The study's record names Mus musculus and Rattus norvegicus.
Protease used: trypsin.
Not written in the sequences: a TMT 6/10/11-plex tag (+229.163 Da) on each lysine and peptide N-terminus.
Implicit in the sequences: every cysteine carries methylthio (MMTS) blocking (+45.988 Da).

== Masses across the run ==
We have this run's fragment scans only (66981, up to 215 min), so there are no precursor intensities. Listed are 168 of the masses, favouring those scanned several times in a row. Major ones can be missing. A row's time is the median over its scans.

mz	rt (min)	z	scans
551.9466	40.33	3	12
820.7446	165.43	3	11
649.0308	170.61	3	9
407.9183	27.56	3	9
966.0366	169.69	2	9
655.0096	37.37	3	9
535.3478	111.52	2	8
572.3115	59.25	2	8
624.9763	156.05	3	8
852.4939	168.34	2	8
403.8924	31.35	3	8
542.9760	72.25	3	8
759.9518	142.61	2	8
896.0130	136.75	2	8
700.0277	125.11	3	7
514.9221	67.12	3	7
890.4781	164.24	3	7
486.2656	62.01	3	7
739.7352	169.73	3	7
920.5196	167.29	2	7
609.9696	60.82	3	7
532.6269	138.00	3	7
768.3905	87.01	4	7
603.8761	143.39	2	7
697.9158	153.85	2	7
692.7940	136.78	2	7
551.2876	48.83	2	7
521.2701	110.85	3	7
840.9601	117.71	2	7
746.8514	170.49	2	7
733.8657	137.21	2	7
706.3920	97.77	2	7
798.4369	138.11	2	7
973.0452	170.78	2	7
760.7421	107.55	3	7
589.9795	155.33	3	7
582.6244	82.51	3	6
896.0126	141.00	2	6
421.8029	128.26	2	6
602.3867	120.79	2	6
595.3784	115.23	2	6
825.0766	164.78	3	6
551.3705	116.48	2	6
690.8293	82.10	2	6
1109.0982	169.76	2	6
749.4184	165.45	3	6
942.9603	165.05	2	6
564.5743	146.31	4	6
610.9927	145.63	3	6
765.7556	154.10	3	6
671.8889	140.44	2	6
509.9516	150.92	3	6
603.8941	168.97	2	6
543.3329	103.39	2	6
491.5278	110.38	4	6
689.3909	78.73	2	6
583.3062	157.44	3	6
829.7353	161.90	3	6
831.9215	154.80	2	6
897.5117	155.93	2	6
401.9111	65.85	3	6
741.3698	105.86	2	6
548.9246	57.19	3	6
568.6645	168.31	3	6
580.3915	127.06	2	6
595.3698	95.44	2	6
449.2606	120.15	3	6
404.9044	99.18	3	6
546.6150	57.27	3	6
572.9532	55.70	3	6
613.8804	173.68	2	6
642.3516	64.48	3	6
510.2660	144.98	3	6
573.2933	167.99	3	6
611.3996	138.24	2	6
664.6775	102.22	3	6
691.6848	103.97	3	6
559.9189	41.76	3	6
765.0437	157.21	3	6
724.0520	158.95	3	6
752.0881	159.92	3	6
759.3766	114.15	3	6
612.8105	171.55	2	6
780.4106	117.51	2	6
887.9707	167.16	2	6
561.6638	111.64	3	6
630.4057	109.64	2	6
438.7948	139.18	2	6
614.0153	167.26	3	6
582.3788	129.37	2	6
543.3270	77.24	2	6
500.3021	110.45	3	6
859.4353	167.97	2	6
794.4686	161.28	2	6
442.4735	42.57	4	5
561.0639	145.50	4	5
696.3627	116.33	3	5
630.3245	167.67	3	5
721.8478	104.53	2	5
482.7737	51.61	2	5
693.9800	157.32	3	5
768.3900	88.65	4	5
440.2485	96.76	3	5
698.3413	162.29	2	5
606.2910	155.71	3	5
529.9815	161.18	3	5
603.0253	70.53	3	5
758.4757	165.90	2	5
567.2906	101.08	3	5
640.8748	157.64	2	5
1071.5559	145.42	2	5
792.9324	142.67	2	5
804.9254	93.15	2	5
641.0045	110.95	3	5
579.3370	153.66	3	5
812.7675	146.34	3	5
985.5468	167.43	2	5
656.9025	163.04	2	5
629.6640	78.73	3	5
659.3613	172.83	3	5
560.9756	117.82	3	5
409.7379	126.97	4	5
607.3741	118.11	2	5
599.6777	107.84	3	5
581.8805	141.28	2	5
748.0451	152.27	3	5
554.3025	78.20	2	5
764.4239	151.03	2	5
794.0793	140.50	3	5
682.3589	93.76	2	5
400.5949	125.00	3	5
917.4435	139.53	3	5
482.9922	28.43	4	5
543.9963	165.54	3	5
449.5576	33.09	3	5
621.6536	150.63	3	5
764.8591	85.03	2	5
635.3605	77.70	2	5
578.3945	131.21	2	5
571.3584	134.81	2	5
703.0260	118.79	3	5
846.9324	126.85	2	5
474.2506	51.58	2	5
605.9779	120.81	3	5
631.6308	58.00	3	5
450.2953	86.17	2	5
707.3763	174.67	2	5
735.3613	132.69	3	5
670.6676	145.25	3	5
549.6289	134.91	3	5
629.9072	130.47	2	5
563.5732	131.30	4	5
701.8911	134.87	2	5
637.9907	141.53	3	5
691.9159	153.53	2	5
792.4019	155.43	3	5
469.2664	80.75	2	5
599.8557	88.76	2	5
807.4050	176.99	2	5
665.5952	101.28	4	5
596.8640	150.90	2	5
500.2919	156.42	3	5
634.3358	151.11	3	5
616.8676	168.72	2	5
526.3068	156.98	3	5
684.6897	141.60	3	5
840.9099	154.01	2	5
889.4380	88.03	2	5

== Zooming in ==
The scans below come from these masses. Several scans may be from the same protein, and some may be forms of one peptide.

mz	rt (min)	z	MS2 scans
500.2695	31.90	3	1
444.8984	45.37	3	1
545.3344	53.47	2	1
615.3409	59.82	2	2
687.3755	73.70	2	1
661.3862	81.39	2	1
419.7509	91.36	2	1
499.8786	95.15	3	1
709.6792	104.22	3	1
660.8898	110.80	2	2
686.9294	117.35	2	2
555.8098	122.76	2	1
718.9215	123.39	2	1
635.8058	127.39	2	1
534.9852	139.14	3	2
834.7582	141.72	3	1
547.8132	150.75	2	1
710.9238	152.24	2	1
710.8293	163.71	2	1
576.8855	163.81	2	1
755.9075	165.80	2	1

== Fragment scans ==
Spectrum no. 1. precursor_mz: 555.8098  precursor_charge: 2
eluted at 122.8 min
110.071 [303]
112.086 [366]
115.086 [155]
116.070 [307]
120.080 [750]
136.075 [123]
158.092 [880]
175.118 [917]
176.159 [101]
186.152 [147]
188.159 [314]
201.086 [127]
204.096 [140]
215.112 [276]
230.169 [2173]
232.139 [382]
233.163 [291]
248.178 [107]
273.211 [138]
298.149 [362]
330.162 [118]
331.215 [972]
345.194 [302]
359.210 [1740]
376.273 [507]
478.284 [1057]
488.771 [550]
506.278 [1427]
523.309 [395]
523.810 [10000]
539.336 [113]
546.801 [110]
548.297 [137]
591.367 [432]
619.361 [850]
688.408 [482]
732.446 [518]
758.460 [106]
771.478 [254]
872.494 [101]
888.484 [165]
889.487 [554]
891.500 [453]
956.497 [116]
Putative IDs:
#1 EFILM(+15.99)GR - 99%
From: Mitochondrial-processing peptidase subunit alpha (Pmpca, P20069, Rattus norvegicus)
Ion assignments:
precursor-CH4SO++	523.81
intact tag	230.17
b_1+	359.21
b_2+	506.28
a_2+	478.28
a_1+	331.22
y_1+	175.12
y_1-NH3+	158.09
b_3+	619.36
imm(F)	120.08
b_4+	732.45
y_6-CH4SO+	688.41
a_3+	591.37
y_2+	232.14
imm(R-NH3)	112.09
y_2-NH3+	215.11
precursor-H2O++	546.80

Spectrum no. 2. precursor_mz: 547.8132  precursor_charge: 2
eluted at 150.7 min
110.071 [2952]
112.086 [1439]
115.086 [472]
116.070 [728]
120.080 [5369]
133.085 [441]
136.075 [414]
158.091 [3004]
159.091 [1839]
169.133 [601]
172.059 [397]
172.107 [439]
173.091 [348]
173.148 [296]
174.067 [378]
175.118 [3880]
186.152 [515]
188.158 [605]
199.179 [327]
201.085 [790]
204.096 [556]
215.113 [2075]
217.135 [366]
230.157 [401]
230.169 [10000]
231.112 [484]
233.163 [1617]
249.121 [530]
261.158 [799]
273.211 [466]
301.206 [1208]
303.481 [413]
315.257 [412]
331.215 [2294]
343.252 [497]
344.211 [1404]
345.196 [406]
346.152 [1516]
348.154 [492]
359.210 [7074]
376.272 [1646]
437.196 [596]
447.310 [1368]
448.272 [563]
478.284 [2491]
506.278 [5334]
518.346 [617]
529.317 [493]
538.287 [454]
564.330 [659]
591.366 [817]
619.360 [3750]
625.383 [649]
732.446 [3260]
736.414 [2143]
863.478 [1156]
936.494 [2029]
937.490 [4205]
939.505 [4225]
Against scan 1, this peptide measures about 15.99 Da lighter. Recurring here: that scan's b_1+, b_2+, b_3+, b_4+ and y_1+.
Putative IDs:
#1 EFILMGR - 98%
From: Mitochondrial-processing peptidase subunit alpha (Pmpca, P20069, Rattus norvegicus)
Ion assignments:
intact tag	230.17
b_1+	359.21
imm(F)	120.08
b_2+	506.28
y_1+	175.12
b_3+	619.36
b_4+	732.45
y_1-NH3+	158.09
a_2+	478.28
a_1+	331.22
y_6+	736.41
y_2-NH3+	215.11
FI-CO internal	233.16
y_3-NH3+	346.15
imm(R-NH3)	112.09
b_5+	863.48
a_3+	591.37
FI internal	261.16

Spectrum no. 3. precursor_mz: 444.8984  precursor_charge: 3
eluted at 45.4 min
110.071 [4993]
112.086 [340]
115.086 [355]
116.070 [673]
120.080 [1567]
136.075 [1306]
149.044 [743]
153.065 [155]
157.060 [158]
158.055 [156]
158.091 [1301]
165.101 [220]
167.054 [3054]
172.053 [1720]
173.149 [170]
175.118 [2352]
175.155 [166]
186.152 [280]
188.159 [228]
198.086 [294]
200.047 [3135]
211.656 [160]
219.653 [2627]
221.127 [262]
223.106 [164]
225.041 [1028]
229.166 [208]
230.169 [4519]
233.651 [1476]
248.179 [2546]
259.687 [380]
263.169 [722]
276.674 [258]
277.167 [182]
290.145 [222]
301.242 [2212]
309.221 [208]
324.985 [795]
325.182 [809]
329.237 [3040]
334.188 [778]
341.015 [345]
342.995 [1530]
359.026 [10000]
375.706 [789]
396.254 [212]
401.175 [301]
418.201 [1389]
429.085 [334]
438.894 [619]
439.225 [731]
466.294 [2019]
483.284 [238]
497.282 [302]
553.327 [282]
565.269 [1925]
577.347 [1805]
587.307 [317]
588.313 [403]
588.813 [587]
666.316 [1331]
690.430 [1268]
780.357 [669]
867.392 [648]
Putative IDs:
#1 VHSNTFQDR - 99%
From: Elongin-A (Eloa, Q63187, Rattus norvegicus)
Ion assignments:
imm(H)	110.07
intact tag	230.17
b_1+	329.24
y_1+	175.12
a_1+	301.24
b_2+	466.29
y_4+	565.27
imm(F)	120.08
b_2++	233.65
y_3+	418.20
y_5+	666.32
y_1-NH3+	158.09
b_4-H2O++	325.18
b_5-H2O++	375.71
b_4++	334.19
precursor-NH3+++	439.23
y_6+	780.36
y_7+	867.39
precursor-H2O+++	438.89
imm(R-NH3)	112.09
y_3-NH3+	401.18
b_3+	553.33
y_2+	290.15
b_3++	277.17

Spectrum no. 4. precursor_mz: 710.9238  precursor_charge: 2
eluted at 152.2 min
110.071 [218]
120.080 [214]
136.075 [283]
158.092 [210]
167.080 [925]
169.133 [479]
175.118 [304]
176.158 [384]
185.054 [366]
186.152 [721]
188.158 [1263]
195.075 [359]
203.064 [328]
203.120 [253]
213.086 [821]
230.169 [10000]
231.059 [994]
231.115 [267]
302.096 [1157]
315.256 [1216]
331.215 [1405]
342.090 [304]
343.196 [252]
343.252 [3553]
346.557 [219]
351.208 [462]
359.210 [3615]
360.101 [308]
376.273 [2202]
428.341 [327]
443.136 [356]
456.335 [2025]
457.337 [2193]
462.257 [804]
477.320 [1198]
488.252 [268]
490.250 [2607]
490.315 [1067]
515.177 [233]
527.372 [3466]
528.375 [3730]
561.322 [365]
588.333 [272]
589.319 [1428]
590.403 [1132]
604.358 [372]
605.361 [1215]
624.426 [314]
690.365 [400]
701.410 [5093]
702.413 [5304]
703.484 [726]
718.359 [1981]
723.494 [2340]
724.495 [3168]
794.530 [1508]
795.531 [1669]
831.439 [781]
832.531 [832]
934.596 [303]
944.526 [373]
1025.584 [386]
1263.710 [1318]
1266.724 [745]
Putative IDs:
#1 EMVEIITK - 99%
From: Mitochondrial-processing peptidase subunit alpha (Pmpca, P20069, Rattus norvegicus)
Ion assignments:
intact tag	230.17
precursor-NH3++	702.41
b_1+	359.21
b_2+	490.25
y_1+	376.27
b_4+	718.36
b_3+	589.32
a_1+	331.22
y_2+	477.32
y_3+	590.40
y_5+	832.53
a_2+	462.26
b_5+	831.44
y_4+	703.48
a_4+	690.37
b_6+	944.53
a_3+	561.32

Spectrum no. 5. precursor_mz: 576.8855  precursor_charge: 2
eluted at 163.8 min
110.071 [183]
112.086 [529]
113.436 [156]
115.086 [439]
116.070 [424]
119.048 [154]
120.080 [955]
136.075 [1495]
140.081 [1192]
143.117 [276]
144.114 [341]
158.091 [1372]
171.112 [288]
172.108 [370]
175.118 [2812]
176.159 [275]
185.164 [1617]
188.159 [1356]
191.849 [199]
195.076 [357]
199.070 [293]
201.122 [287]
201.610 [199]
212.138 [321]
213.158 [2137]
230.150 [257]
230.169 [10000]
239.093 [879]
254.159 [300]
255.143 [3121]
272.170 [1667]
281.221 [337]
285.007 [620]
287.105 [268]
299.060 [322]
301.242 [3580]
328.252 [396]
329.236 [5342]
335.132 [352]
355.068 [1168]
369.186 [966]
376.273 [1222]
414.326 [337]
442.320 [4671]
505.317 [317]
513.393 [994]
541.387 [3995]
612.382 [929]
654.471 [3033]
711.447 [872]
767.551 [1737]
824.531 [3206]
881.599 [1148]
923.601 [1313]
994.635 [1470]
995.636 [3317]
Putative IDs:
#1 VLVLLNPR - 99%
From: Sphingosine kinase 1 (Sphk1, Q91V26, Rattus norvegicus)
Ion assignments:
intact tag	230.17
b_1+	329.24
b_2+	442.32
b_3+	541.39
a_1+	301.24
y_7+	824.53
y_2-NH3+	255.14
b_4+	654.47
y_1+	175.12
LV internal	213.16
b_5+	767.55
y_2+	272.17
LV-CO internal	185.16
y_1-NH3+	158.09
b_6+	881.60
a_3+	513.39
y_3-NH3+	369.19
y_5+	612.38
y_6+	711.45
imm(R-NH3)	112.09
a_2+	414.33
y_2-H2O+	254.16

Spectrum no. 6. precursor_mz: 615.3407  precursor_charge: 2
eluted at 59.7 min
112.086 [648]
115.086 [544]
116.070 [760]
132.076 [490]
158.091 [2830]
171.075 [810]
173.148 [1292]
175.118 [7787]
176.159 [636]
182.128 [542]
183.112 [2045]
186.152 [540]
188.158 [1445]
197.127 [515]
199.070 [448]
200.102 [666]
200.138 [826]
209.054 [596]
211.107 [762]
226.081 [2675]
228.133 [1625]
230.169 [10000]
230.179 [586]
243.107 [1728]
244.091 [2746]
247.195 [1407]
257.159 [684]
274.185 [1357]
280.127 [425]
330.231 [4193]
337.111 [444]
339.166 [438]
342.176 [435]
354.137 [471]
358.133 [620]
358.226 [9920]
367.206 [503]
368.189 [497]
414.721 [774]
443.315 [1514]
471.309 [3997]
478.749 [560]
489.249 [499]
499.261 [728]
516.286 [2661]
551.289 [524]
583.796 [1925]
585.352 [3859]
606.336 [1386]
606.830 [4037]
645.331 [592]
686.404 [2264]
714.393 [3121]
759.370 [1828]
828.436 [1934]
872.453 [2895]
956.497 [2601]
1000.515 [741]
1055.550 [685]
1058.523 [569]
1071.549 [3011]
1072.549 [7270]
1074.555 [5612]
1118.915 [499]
Putative IDs:
#1 QLNENQVR - 99%
From: Serine/threonine-protein phosphatase 2A catalytic subunit beta isoform (Ppp2cb, P62716, Rattus norvegicus)
Ion assignments:
intact tag	230.17
b_1+	358.23
y_1+	175.12
a_1+	330.23
precursor-NH3++	606.83
b_2+	471.31
b_3+	585.35
b_4+	714.39
y_7+	872.45
y_1-NH3+	158.09
NE internal	244.09
NE-H2O internal	226.08
y_4+	516.29
b_6+	956.50
b_5+	828.44
y_6+	759.37
NQ internal	243.11
LN internal	228.13
a_2+	443.32
precursor-H2O++	606.34
y_2+	274.19
LN-CO internal	200.14
y_4-NH3+	499.26
y_2-NH3+	257.16
imm(R-NH3)	112.09
NEN internal	358.13
y_5+	645.33
NQV internal	342.18

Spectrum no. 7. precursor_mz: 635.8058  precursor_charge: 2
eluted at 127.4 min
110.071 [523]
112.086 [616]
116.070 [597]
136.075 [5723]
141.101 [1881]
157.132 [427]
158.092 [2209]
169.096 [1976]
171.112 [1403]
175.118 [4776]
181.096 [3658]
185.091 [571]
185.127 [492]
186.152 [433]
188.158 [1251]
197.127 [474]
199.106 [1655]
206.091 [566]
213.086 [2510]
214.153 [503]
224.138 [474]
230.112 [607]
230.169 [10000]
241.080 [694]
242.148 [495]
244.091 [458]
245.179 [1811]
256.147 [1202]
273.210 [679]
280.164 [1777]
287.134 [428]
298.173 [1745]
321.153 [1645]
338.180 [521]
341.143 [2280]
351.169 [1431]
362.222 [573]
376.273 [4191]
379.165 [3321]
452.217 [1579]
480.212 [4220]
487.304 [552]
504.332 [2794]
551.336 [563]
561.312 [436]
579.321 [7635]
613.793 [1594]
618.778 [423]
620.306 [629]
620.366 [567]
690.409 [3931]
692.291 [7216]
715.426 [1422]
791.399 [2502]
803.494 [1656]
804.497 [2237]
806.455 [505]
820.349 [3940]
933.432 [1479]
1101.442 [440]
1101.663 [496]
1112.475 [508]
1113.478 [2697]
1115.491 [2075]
Putative IDs:
#1 CTPDQLYR - 99%
From: Elongin-A (Eloa, Q63187, Rattus norvegicus)
Ion assignments:
intact tag	230.17
y_4+	579.32
b_4+	692.29
imm(Y)	136.08
y_1+	175.12
b_2+	480.21
b_5+	820.35
TP-H2O internal	181.10
b_1+	379.17
PD internal	213.09
y_6+	791.40
PDQ internal	341.14
y_1-NH3+	158.09
TP internal	199.11
y_2-NH3+	321.15
a_2+	452.22
b_6+	933.43
a_1+	351.17
TP-CO internal	171.11
imm(R-NH3)	112.09
PD-CO internal	185.09
y_2+	338.18
QL-CO internal	214.15
QL internal	242.15
DQ internal	244.09
y_4-H2O+	561.31

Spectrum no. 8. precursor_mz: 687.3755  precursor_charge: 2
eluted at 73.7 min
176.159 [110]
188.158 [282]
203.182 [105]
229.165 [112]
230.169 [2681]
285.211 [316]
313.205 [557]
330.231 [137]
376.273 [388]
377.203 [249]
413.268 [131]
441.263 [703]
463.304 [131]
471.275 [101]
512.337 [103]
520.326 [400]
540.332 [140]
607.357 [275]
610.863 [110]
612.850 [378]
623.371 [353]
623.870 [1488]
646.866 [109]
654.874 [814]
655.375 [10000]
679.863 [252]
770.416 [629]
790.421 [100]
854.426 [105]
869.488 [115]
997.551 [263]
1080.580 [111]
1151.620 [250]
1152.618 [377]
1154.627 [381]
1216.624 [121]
Putative IDs:
#1 M(+15.99)QVYSGSK - 90%
From: Elongin-A (Eloa, Q63187, Rattus norvegicus)
Ion assignments:
precursor-CH4SO++	655.38
intact tag	230.17
b_2-CH4SO+	441.26
y_5+	770.42
y_3+	520.33
y_1+	376.27
y_4+	607.36
y_7+	997.55
b_1+	377.20
b_3-CH4SO+	540.33
y_2+	463.30
y_6+	869.49
b_5+	854.43
b_5-CH4SO+	790.42

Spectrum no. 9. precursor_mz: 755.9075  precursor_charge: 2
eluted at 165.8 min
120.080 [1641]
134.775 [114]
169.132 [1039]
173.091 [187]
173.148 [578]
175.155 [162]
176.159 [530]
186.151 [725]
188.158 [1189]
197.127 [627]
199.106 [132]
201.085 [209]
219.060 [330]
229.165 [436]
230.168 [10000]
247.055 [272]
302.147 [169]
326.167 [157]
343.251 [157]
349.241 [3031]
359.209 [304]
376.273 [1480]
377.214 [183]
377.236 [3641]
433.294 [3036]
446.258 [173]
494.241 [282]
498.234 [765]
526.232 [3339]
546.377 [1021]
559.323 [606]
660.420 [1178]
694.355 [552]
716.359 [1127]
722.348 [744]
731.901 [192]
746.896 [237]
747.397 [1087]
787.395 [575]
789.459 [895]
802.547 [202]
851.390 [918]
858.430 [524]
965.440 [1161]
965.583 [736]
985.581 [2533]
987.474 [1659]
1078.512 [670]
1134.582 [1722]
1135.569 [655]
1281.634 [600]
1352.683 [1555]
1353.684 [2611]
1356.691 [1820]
Putative IDs:
#1 FCPVENIGK - 99%
From: Mitochondrial-processing peptidase subunit alpha (Pmpca, P20069, Rattus norvegicus)
Ion assignments:
intact tag	230.17
b_1+	377.24
b_2+	526.23
y_2+	433.29
a_1+	349.24
y_7+	985.58
y_8+	1134.58
imm(F)	120.08
y_1+	376.27
y_4+	660.42
b_6+	965.44
precursor-NH3++	747.40
PV-CO internal	169.13
y_3+	546.38
b_5+	851.39
y_5+	789.46
a_2+	498.23
b_4+	722.35
b_7+	1078.51
PV internal	197.13
a_4+	694.36
CP-CO internal	219.06
CP internal	247.06
precursor-H2O++	746.90
PVE internal	326.17

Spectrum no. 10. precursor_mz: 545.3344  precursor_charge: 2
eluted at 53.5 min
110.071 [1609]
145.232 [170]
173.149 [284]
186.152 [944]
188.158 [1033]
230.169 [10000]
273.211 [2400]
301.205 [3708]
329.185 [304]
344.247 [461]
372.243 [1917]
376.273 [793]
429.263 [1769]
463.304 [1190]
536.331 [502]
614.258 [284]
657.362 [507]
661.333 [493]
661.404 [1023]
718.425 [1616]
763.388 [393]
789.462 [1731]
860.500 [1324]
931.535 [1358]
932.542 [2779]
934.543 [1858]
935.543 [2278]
Putative IDs:
#1 AAGPTSK - 98%
From: NADH dehydrogenase [ubiquinone] flavoprotein 3, mitochondrial (Ndufv3, Q6PCU8, Rattus norvegicus)
Ion assignments:
intact tag	230.17
b_1+	301.21
a_1+	273.21
b_2+	372.24
b_3+	429.26
y_6+	789.46
y_5+	718.43
y_2+	463.30
y_4+	661.40
y_1+	376.27
precursor-H2O++	536.33
a_2+	344.25

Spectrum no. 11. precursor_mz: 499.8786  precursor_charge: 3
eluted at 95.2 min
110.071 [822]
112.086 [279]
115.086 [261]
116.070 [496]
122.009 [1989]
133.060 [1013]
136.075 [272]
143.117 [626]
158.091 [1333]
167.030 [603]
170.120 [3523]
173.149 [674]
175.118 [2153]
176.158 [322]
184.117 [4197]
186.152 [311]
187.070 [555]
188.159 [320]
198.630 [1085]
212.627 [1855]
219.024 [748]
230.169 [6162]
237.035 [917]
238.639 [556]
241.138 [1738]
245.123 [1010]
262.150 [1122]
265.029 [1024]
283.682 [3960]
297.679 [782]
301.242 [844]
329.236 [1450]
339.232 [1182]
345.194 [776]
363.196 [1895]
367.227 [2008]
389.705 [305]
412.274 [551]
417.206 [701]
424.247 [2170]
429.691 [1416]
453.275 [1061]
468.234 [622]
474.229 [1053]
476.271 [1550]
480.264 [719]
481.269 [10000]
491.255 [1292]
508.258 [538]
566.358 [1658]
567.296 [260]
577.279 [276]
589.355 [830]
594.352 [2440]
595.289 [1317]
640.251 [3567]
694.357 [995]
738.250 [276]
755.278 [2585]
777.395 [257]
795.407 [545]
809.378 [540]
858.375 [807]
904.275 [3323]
Putative IDs:
#1 HGGICDCQTSR - 99%
From: Mitochondrial-processing peptidase subunit alpha (Pmpca, P20069, Rattus norvegicus)
Ion assignments:
b_3+	481.27
intact tag	230.17
b_1++	184.12
y_5+	640.25
y_7+	904.28
y_6+	755.28
b_4+	594.35
b_2+	424.25
y_1+	175.12
b_1+	367.23
y_3+	363.20
b_2++	212.63
b_3++	241.14
a_4+	566.36
b_6++	429.69
y_1-NH3+	158.09
y_4+	491.26
a_1+	339.23
y_2+	262.15
a_3+	453.28
y_4-NH3+	474.23
CD internal	265.03
y_2-NH3+	245.12
CD-CO internal	237.04
imm(H)	110.07
b_6+	858.38
b_4++	297.68
imm(R-NH3)	112.09
y_6-NH3+	738.25

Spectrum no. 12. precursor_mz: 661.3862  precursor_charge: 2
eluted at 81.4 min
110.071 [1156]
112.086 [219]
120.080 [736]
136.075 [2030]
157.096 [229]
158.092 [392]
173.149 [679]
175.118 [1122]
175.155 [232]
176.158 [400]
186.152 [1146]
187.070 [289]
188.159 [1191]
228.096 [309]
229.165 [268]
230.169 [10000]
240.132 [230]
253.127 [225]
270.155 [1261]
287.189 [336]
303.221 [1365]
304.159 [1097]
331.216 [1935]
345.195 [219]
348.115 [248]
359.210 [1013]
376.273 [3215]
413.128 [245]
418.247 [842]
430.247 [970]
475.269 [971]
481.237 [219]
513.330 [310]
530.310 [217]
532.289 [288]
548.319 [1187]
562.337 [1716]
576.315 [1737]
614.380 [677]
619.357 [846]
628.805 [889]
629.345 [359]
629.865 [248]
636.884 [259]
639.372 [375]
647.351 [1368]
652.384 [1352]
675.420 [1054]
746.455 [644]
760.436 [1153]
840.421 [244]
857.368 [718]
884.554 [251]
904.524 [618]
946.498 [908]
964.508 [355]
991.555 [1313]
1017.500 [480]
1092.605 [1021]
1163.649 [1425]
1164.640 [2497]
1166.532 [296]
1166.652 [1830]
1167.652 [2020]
Putative IDs:
#1 TSGTALGEK - 99%
From: Elongin-A (Eloa, Q63187, Rattus norvegicus)
Ion assignments:
intact tag	230.17
y_1+	376.27
b_1+	331.22
b_4+	576.32
y_3+	562.34
b_5+	647.35
a_1+	303.22
precursor-H2O++	652.38
y_8+	991.56
a_4+	548.32
b_6+	760.44
y_4+	675.42
b_3+	475.27
b_8+	946.50
a_5+	619.36
b_2+	418.25
y_5+	746.46
y_7+	904.52
b_5-H2O+	629.35

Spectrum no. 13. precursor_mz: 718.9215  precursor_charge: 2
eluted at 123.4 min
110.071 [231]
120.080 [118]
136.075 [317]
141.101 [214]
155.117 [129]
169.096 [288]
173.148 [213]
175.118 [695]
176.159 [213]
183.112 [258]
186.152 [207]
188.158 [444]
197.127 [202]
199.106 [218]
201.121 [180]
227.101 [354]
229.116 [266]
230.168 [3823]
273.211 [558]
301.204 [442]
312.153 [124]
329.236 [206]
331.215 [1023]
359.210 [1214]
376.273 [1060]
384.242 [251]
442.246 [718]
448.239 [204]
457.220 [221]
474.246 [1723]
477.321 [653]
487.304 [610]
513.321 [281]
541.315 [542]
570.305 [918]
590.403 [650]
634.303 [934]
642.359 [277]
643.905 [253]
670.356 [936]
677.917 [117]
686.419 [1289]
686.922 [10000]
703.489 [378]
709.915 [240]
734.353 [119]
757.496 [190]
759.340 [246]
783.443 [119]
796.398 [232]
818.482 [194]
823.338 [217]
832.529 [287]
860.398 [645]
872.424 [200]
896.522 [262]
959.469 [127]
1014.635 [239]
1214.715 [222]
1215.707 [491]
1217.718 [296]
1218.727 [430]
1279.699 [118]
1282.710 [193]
Compared with scan 4, the neutral mass is about 16.00 Da heavier. Recurring here: scan 4's b_1+, y_1+, y_2+, y_3+, y_4+ and y_5+. Moved by the same mass: that scan's b_4+ to 734.35.
Putative IDs:
#1 EM(+15.99)VEIITK - 90%
From: Mitochondrial-processing peptidase subunit alpha (Pmpca, P20069, Rattus norvegicus)
Ion assignments:
precursor-CH4SO++	686.92
intact tag	230.17
b_1+	359.21
y_1+	376.27
a_1+	331.22
b_4-CH4SO+	670.36
b_2-CH4SO+	442.25
y_2+	477.32
y_3+	590.40
b_3-CH4SO+	541.32
y_4+	703.49
y_5+	832.53
b_6-CH4SO+	896.52
precursor-H2O++	709.92
y_7-CH4SO+	1014.64
b_5-CH4SO+	783.44
b_4+	734.35

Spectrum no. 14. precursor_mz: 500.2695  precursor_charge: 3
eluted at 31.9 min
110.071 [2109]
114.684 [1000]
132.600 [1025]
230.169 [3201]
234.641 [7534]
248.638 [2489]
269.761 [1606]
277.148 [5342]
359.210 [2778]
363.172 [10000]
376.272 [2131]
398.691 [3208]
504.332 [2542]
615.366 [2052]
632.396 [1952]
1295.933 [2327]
Putative IDs:
#1 EHGGDAAQQK - 99%
From: 3'-5' exoribonuclease 1 (Eri1, Q5FVR4, Rattus norvegicus)
Ion assignments:
b_5++	363.17
b_3++	277.15
b_6++	398.69
intact tag	230.17
b_1+	359.21
y_2+	504.33
b_2++	248.64
y_1+	376.27
imm(H)	110.07
y_3-NH3+	615.37

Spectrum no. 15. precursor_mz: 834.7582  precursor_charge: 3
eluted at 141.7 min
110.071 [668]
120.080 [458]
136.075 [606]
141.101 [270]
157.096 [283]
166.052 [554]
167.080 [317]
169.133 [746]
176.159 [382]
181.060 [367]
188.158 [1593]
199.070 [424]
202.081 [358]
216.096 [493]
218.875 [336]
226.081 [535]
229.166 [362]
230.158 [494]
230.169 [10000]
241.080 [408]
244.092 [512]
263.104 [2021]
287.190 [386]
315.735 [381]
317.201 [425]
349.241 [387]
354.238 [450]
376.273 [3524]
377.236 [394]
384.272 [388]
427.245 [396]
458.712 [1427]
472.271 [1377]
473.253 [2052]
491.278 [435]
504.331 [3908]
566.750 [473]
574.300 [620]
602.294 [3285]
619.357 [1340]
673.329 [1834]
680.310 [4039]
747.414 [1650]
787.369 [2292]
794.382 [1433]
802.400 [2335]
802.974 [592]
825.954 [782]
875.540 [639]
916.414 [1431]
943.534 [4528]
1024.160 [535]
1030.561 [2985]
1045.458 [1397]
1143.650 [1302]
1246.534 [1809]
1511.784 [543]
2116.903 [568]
Putative IDs:
#1 GGEEANEESNLLSPVQDGAK - 99%
From: Inositol 1,4,5-trisphosphate-gated calcium channel ITPR2 (Itpr2, P29995, Rattus norvegicus)
Ion assignments:
intact tag	230.17
y_7+	943.53
y_3+	504.33
y_1+	376.27
b_4+	602.29
y_8+	1030.56
b_6+	787.37
b_3+	473.25
b_5+	673.33
b_10+	1246.53
y_5+	747.41
b_7+	916.41
b_8+	1045.46
y_7++	472.27
y_4+	619.36
y_9+	1143.65
a_4+	574.30
NE-H2O internal	226.08
NE internal	244.09
NE-CO internal	216.10
b_1+	287.19
SN internal	202.08

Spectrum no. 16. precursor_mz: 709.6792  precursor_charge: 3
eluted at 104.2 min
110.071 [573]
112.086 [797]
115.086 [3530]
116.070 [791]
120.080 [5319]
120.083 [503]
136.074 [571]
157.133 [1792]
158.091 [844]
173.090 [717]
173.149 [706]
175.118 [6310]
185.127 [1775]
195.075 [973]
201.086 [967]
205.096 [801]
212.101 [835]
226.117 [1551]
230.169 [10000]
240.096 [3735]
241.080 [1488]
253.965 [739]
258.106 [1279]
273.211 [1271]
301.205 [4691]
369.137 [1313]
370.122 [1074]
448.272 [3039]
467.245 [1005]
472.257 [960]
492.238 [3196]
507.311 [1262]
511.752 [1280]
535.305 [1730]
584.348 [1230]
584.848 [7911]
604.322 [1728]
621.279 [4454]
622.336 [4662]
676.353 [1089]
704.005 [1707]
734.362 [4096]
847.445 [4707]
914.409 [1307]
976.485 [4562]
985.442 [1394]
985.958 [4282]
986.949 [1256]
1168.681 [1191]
Putative IDs:
#1 AFSSPQEEEEAGFTGRR - 99%
From: Elongin-A (Eloa, Q63187, Rattus norvegicus)
Ion assignments:
intact tag	230.17
y_1+	175.12
imm(F)	120.08
b_6+	847.45
b_1+	301.21
b_4+	622.34
b_7+	976.49
EAG-H2O internal	240.10
b_2+	448.27
b_3+	535.31
b_4-H2O+	604.32
precursor-NH3+++	704.01
y_9++	511.75
EAG internal	258.11
a_1+	273.21
a_3+	507.31
y_6-NH3+	676.35
y_4-NH3+	472.26
y_1-NH3+	158.09
imm(R-NH3)	112.09

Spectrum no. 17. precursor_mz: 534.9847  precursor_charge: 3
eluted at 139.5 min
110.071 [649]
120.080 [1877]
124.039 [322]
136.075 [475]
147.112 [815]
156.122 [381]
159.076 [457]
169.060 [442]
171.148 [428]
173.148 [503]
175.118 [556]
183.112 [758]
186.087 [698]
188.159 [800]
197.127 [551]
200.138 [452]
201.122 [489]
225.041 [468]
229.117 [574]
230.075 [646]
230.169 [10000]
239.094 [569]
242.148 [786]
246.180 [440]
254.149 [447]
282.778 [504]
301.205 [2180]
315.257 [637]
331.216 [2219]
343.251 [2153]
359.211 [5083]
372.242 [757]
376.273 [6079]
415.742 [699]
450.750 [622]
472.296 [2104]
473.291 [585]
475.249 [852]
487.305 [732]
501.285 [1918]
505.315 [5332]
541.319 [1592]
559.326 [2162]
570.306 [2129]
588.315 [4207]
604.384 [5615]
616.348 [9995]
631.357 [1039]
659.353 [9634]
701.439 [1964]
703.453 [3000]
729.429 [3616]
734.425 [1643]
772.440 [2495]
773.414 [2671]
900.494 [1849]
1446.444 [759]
Putative IDs:
#1 AAESALQVVEK - 99%
From: Elongin-A (Eloa, Q63187, Rattus norvegicus)
Ion assignments:
intact tag	230.17
b_5+	659.35
y_1+	376.27
y_3+	604.38
y_2+	505.32
b_4+	588.32
y_4+	703.45
b_6+	772.44
b_1+	301.21
b_4-H2O+	570.31
b_3+	501.29
b_7+	900.49
a_5+	631.36
LQ internal	242.15
b_2+	372.24
y_2-H2O+	487.31
a_3+	473.29
VE internal	229.12
VE-CO internal	201.12
SA internal	159.08

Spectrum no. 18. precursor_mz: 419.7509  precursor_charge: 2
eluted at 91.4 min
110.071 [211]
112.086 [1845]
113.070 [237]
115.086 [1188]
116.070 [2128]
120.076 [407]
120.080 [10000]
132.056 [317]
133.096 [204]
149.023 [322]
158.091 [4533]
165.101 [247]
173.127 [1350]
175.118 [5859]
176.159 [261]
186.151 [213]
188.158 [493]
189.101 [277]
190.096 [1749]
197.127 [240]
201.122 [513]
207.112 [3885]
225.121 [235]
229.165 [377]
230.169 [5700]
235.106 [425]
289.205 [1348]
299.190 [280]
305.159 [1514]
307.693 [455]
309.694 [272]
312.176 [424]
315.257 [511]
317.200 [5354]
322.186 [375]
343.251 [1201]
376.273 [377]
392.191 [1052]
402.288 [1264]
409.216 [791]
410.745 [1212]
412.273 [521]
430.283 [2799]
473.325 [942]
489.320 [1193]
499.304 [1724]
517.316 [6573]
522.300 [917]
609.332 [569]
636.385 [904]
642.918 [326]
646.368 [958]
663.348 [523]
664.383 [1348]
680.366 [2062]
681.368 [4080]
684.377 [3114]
Putative IDs: no peptide assigned

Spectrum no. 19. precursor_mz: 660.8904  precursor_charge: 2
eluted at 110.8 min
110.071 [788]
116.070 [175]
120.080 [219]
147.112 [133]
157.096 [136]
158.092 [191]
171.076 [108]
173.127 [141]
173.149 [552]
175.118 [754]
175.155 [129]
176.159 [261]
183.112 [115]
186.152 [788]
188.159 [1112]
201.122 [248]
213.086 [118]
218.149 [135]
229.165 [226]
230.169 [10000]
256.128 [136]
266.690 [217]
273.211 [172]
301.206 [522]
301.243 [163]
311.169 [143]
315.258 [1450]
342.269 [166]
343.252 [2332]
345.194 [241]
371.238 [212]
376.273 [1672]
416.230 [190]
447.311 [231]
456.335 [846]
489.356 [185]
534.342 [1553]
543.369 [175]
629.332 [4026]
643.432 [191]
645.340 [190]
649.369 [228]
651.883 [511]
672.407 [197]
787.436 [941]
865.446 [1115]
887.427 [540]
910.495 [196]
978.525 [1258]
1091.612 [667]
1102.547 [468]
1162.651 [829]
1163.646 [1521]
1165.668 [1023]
Putative IDs:
#1 LLSEDSAK - 99%
From: Elongin-A (Eloa, Q63187, Rattus norvegicus)
Ion assignments:
intact tag	230.17
b_1+	343.25
y_1+	376.27
y_3+	534.34
a_1+	315.26
y_7+	978.53
y_6+	865.45
b_5+	787.44
b_2+	456.34
precursor-H2O++	651.88
y_2+	447.31
y_4+	649.37
b_4+	672.41
b_3+	543.37

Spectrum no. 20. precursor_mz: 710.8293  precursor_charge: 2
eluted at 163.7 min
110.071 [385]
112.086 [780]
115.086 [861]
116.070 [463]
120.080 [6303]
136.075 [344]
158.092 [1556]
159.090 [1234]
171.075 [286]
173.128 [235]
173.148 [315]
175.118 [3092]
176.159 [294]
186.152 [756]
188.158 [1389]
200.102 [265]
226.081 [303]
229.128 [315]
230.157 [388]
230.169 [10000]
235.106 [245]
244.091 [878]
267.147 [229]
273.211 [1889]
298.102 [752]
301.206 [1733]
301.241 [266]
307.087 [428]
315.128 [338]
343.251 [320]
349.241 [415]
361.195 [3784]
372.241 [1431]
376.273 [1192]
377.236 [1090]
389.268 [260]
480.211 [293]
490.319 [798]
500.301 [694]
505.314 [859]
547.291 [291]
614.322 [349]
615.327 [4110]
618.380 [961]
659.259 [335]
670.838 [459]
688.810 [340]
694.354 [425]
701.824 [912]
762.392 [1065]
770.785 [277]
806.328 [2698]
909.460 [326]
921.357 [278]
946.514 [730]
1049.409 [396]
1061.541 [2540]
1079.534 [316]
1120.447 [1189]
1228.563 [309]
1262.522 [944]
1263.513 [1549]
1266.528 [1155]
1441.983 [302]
Putative IDs:
#1 AAQDFFSTCR - 99%
From: Uroporphyrinogen decarboxylase (Urod, P32362, Rattus norvegicus)
Ion assignments:
intact tag	230.17
imm(F)	120.08
b_4+	615.33
y_1+	175.12
y_6+	806.33
a_1+	273.21
b_1+	301.21
y_1-NH3+	158.09
b_2+	372.24
y_9+	1120.45
b_5+	762.39
precursor-H2O++	701.82
QD internal	244.09
imm(R-NH3)	112.09
b_3+	500.30
y_2-NH3+	307.09
y_8+	1049.41
AQD internal	315.13
y_5+	659.26
b_6+	909.46
b_8-H2O+	1079.53
y_7+	921.36
AQ internal	200.10
FS internal	235.11

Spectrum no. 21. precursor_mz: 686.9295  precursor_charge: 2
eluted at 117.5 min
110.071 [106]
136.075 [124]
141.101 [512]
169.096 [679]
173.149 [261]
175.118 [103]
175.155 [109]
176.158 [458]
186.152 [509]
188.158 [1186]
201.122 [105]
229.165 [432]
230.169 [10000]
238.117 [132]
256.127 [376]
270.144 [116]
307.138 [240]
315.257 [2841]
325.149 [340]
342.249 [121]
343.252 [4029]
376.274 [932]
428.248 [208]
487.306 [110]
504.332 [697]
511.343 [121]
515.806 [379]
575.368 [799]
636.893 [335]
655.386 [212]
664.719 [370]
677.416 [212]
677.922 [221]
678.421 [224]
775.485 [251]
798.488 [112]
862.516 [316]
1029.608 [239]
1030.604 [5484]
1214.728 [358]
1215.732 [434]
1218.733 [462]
Putative IDs:
#1 IPASSLAQK - 99%
From: Sphingosine kinase 1 (Sphk1, Q91V26, Rattus norvegicus)
Ion assignments:
intact tag	230.17
y_8+	1030.60
b_1+	343.25
a_1+	315.26
y_1+	376.27
y_3+	575.37
y_2+	504.33
PA internal	169.10
PA-CO internal	141.10
y_8++	515.81
PAS internal	256.13
y_6+	862.52
y_5+	775.49
precursor-NH3++	678.42
precursor-H2O++	677.92
PAS-H2O internal	238.12
b_3+	511.34
b_6+	798.49
y_2-NH3+	487.31
SL internal	201.12

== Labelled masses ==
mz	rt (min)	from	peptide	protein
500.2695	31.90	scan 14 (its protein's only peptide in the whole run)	EHGGDAAQQK	Eri1 (rests on one peptide)
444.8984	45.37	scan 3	VHSNTFQDR	Eloa
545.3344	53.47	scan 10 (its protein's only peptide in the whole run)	AAGPTSK	Ndufv3 (rests on one peptide)
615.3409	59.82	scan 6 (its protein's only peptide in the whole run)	QLNENQVR	Ppp2cb (rests on one peptide)
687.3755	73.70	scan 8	M(+15.99)QVYSGSK	Eloa
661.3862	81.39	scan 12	TSGTALGEK	Eloa
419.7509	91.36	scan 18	unlabelled	-
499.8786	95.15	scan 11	HGGICDCQTSR	Pmpca
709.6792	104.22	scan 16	AFSSPQEEEEAGFTGRR	Eloa
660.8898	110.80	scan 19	LLSEDSAK	Eloa
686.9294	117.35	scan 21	IPASSLAQK	Sphk1
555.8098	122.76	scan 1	EFILM(+15.99)GR	Pmpca
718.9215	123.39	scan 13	EM(+15.99)VEIITK	Pmpca
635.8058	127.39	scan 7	CTPDQLYR	Eloa
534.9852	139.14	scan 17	AAESALQVVEK	Eloa
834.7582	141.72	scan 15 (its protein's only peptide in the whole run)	GGEEANEESNLLSPVQDGAK	Itpr2 (rests on one peptide)
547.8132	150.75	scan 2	EFILMGR	Pmpca
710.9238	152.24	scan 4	EMVEIITK	Pmpca
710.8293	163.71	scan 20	AAQDFFSTCR	Urod
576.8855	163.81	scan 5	VLVLLNPR	Sphk1
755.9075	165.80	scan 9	FCPVENIGK	Pmpca

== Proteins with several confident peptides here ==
- Scans 1, 2, 4, 9, 11 and 13: 4 peptides of Mitochondrial-processing peptidase subunit alpha (Pmpca, P20069, Rattus norvegicus). These scans cover residues 135-145, 223-231 and 402-416 of its 524 residues.
- Scans 3, 7, 8, 12, 16, 17 and 19: 7 peptides of Elongin-A (Eloa, Q63187, Rattus norvegicus). These scans cover residues 2-12, 212-220, 279-286, 422-430, 512-528, 533-540 and 583-590 of its 773 residues.
- Scans 5 and 21: 2 peptides of Sphingosine kinase 1 (Sphk1, Q91V26, Rattus norvegicus). These scans cover residues 17-24 and 222-230 of its 383 residues.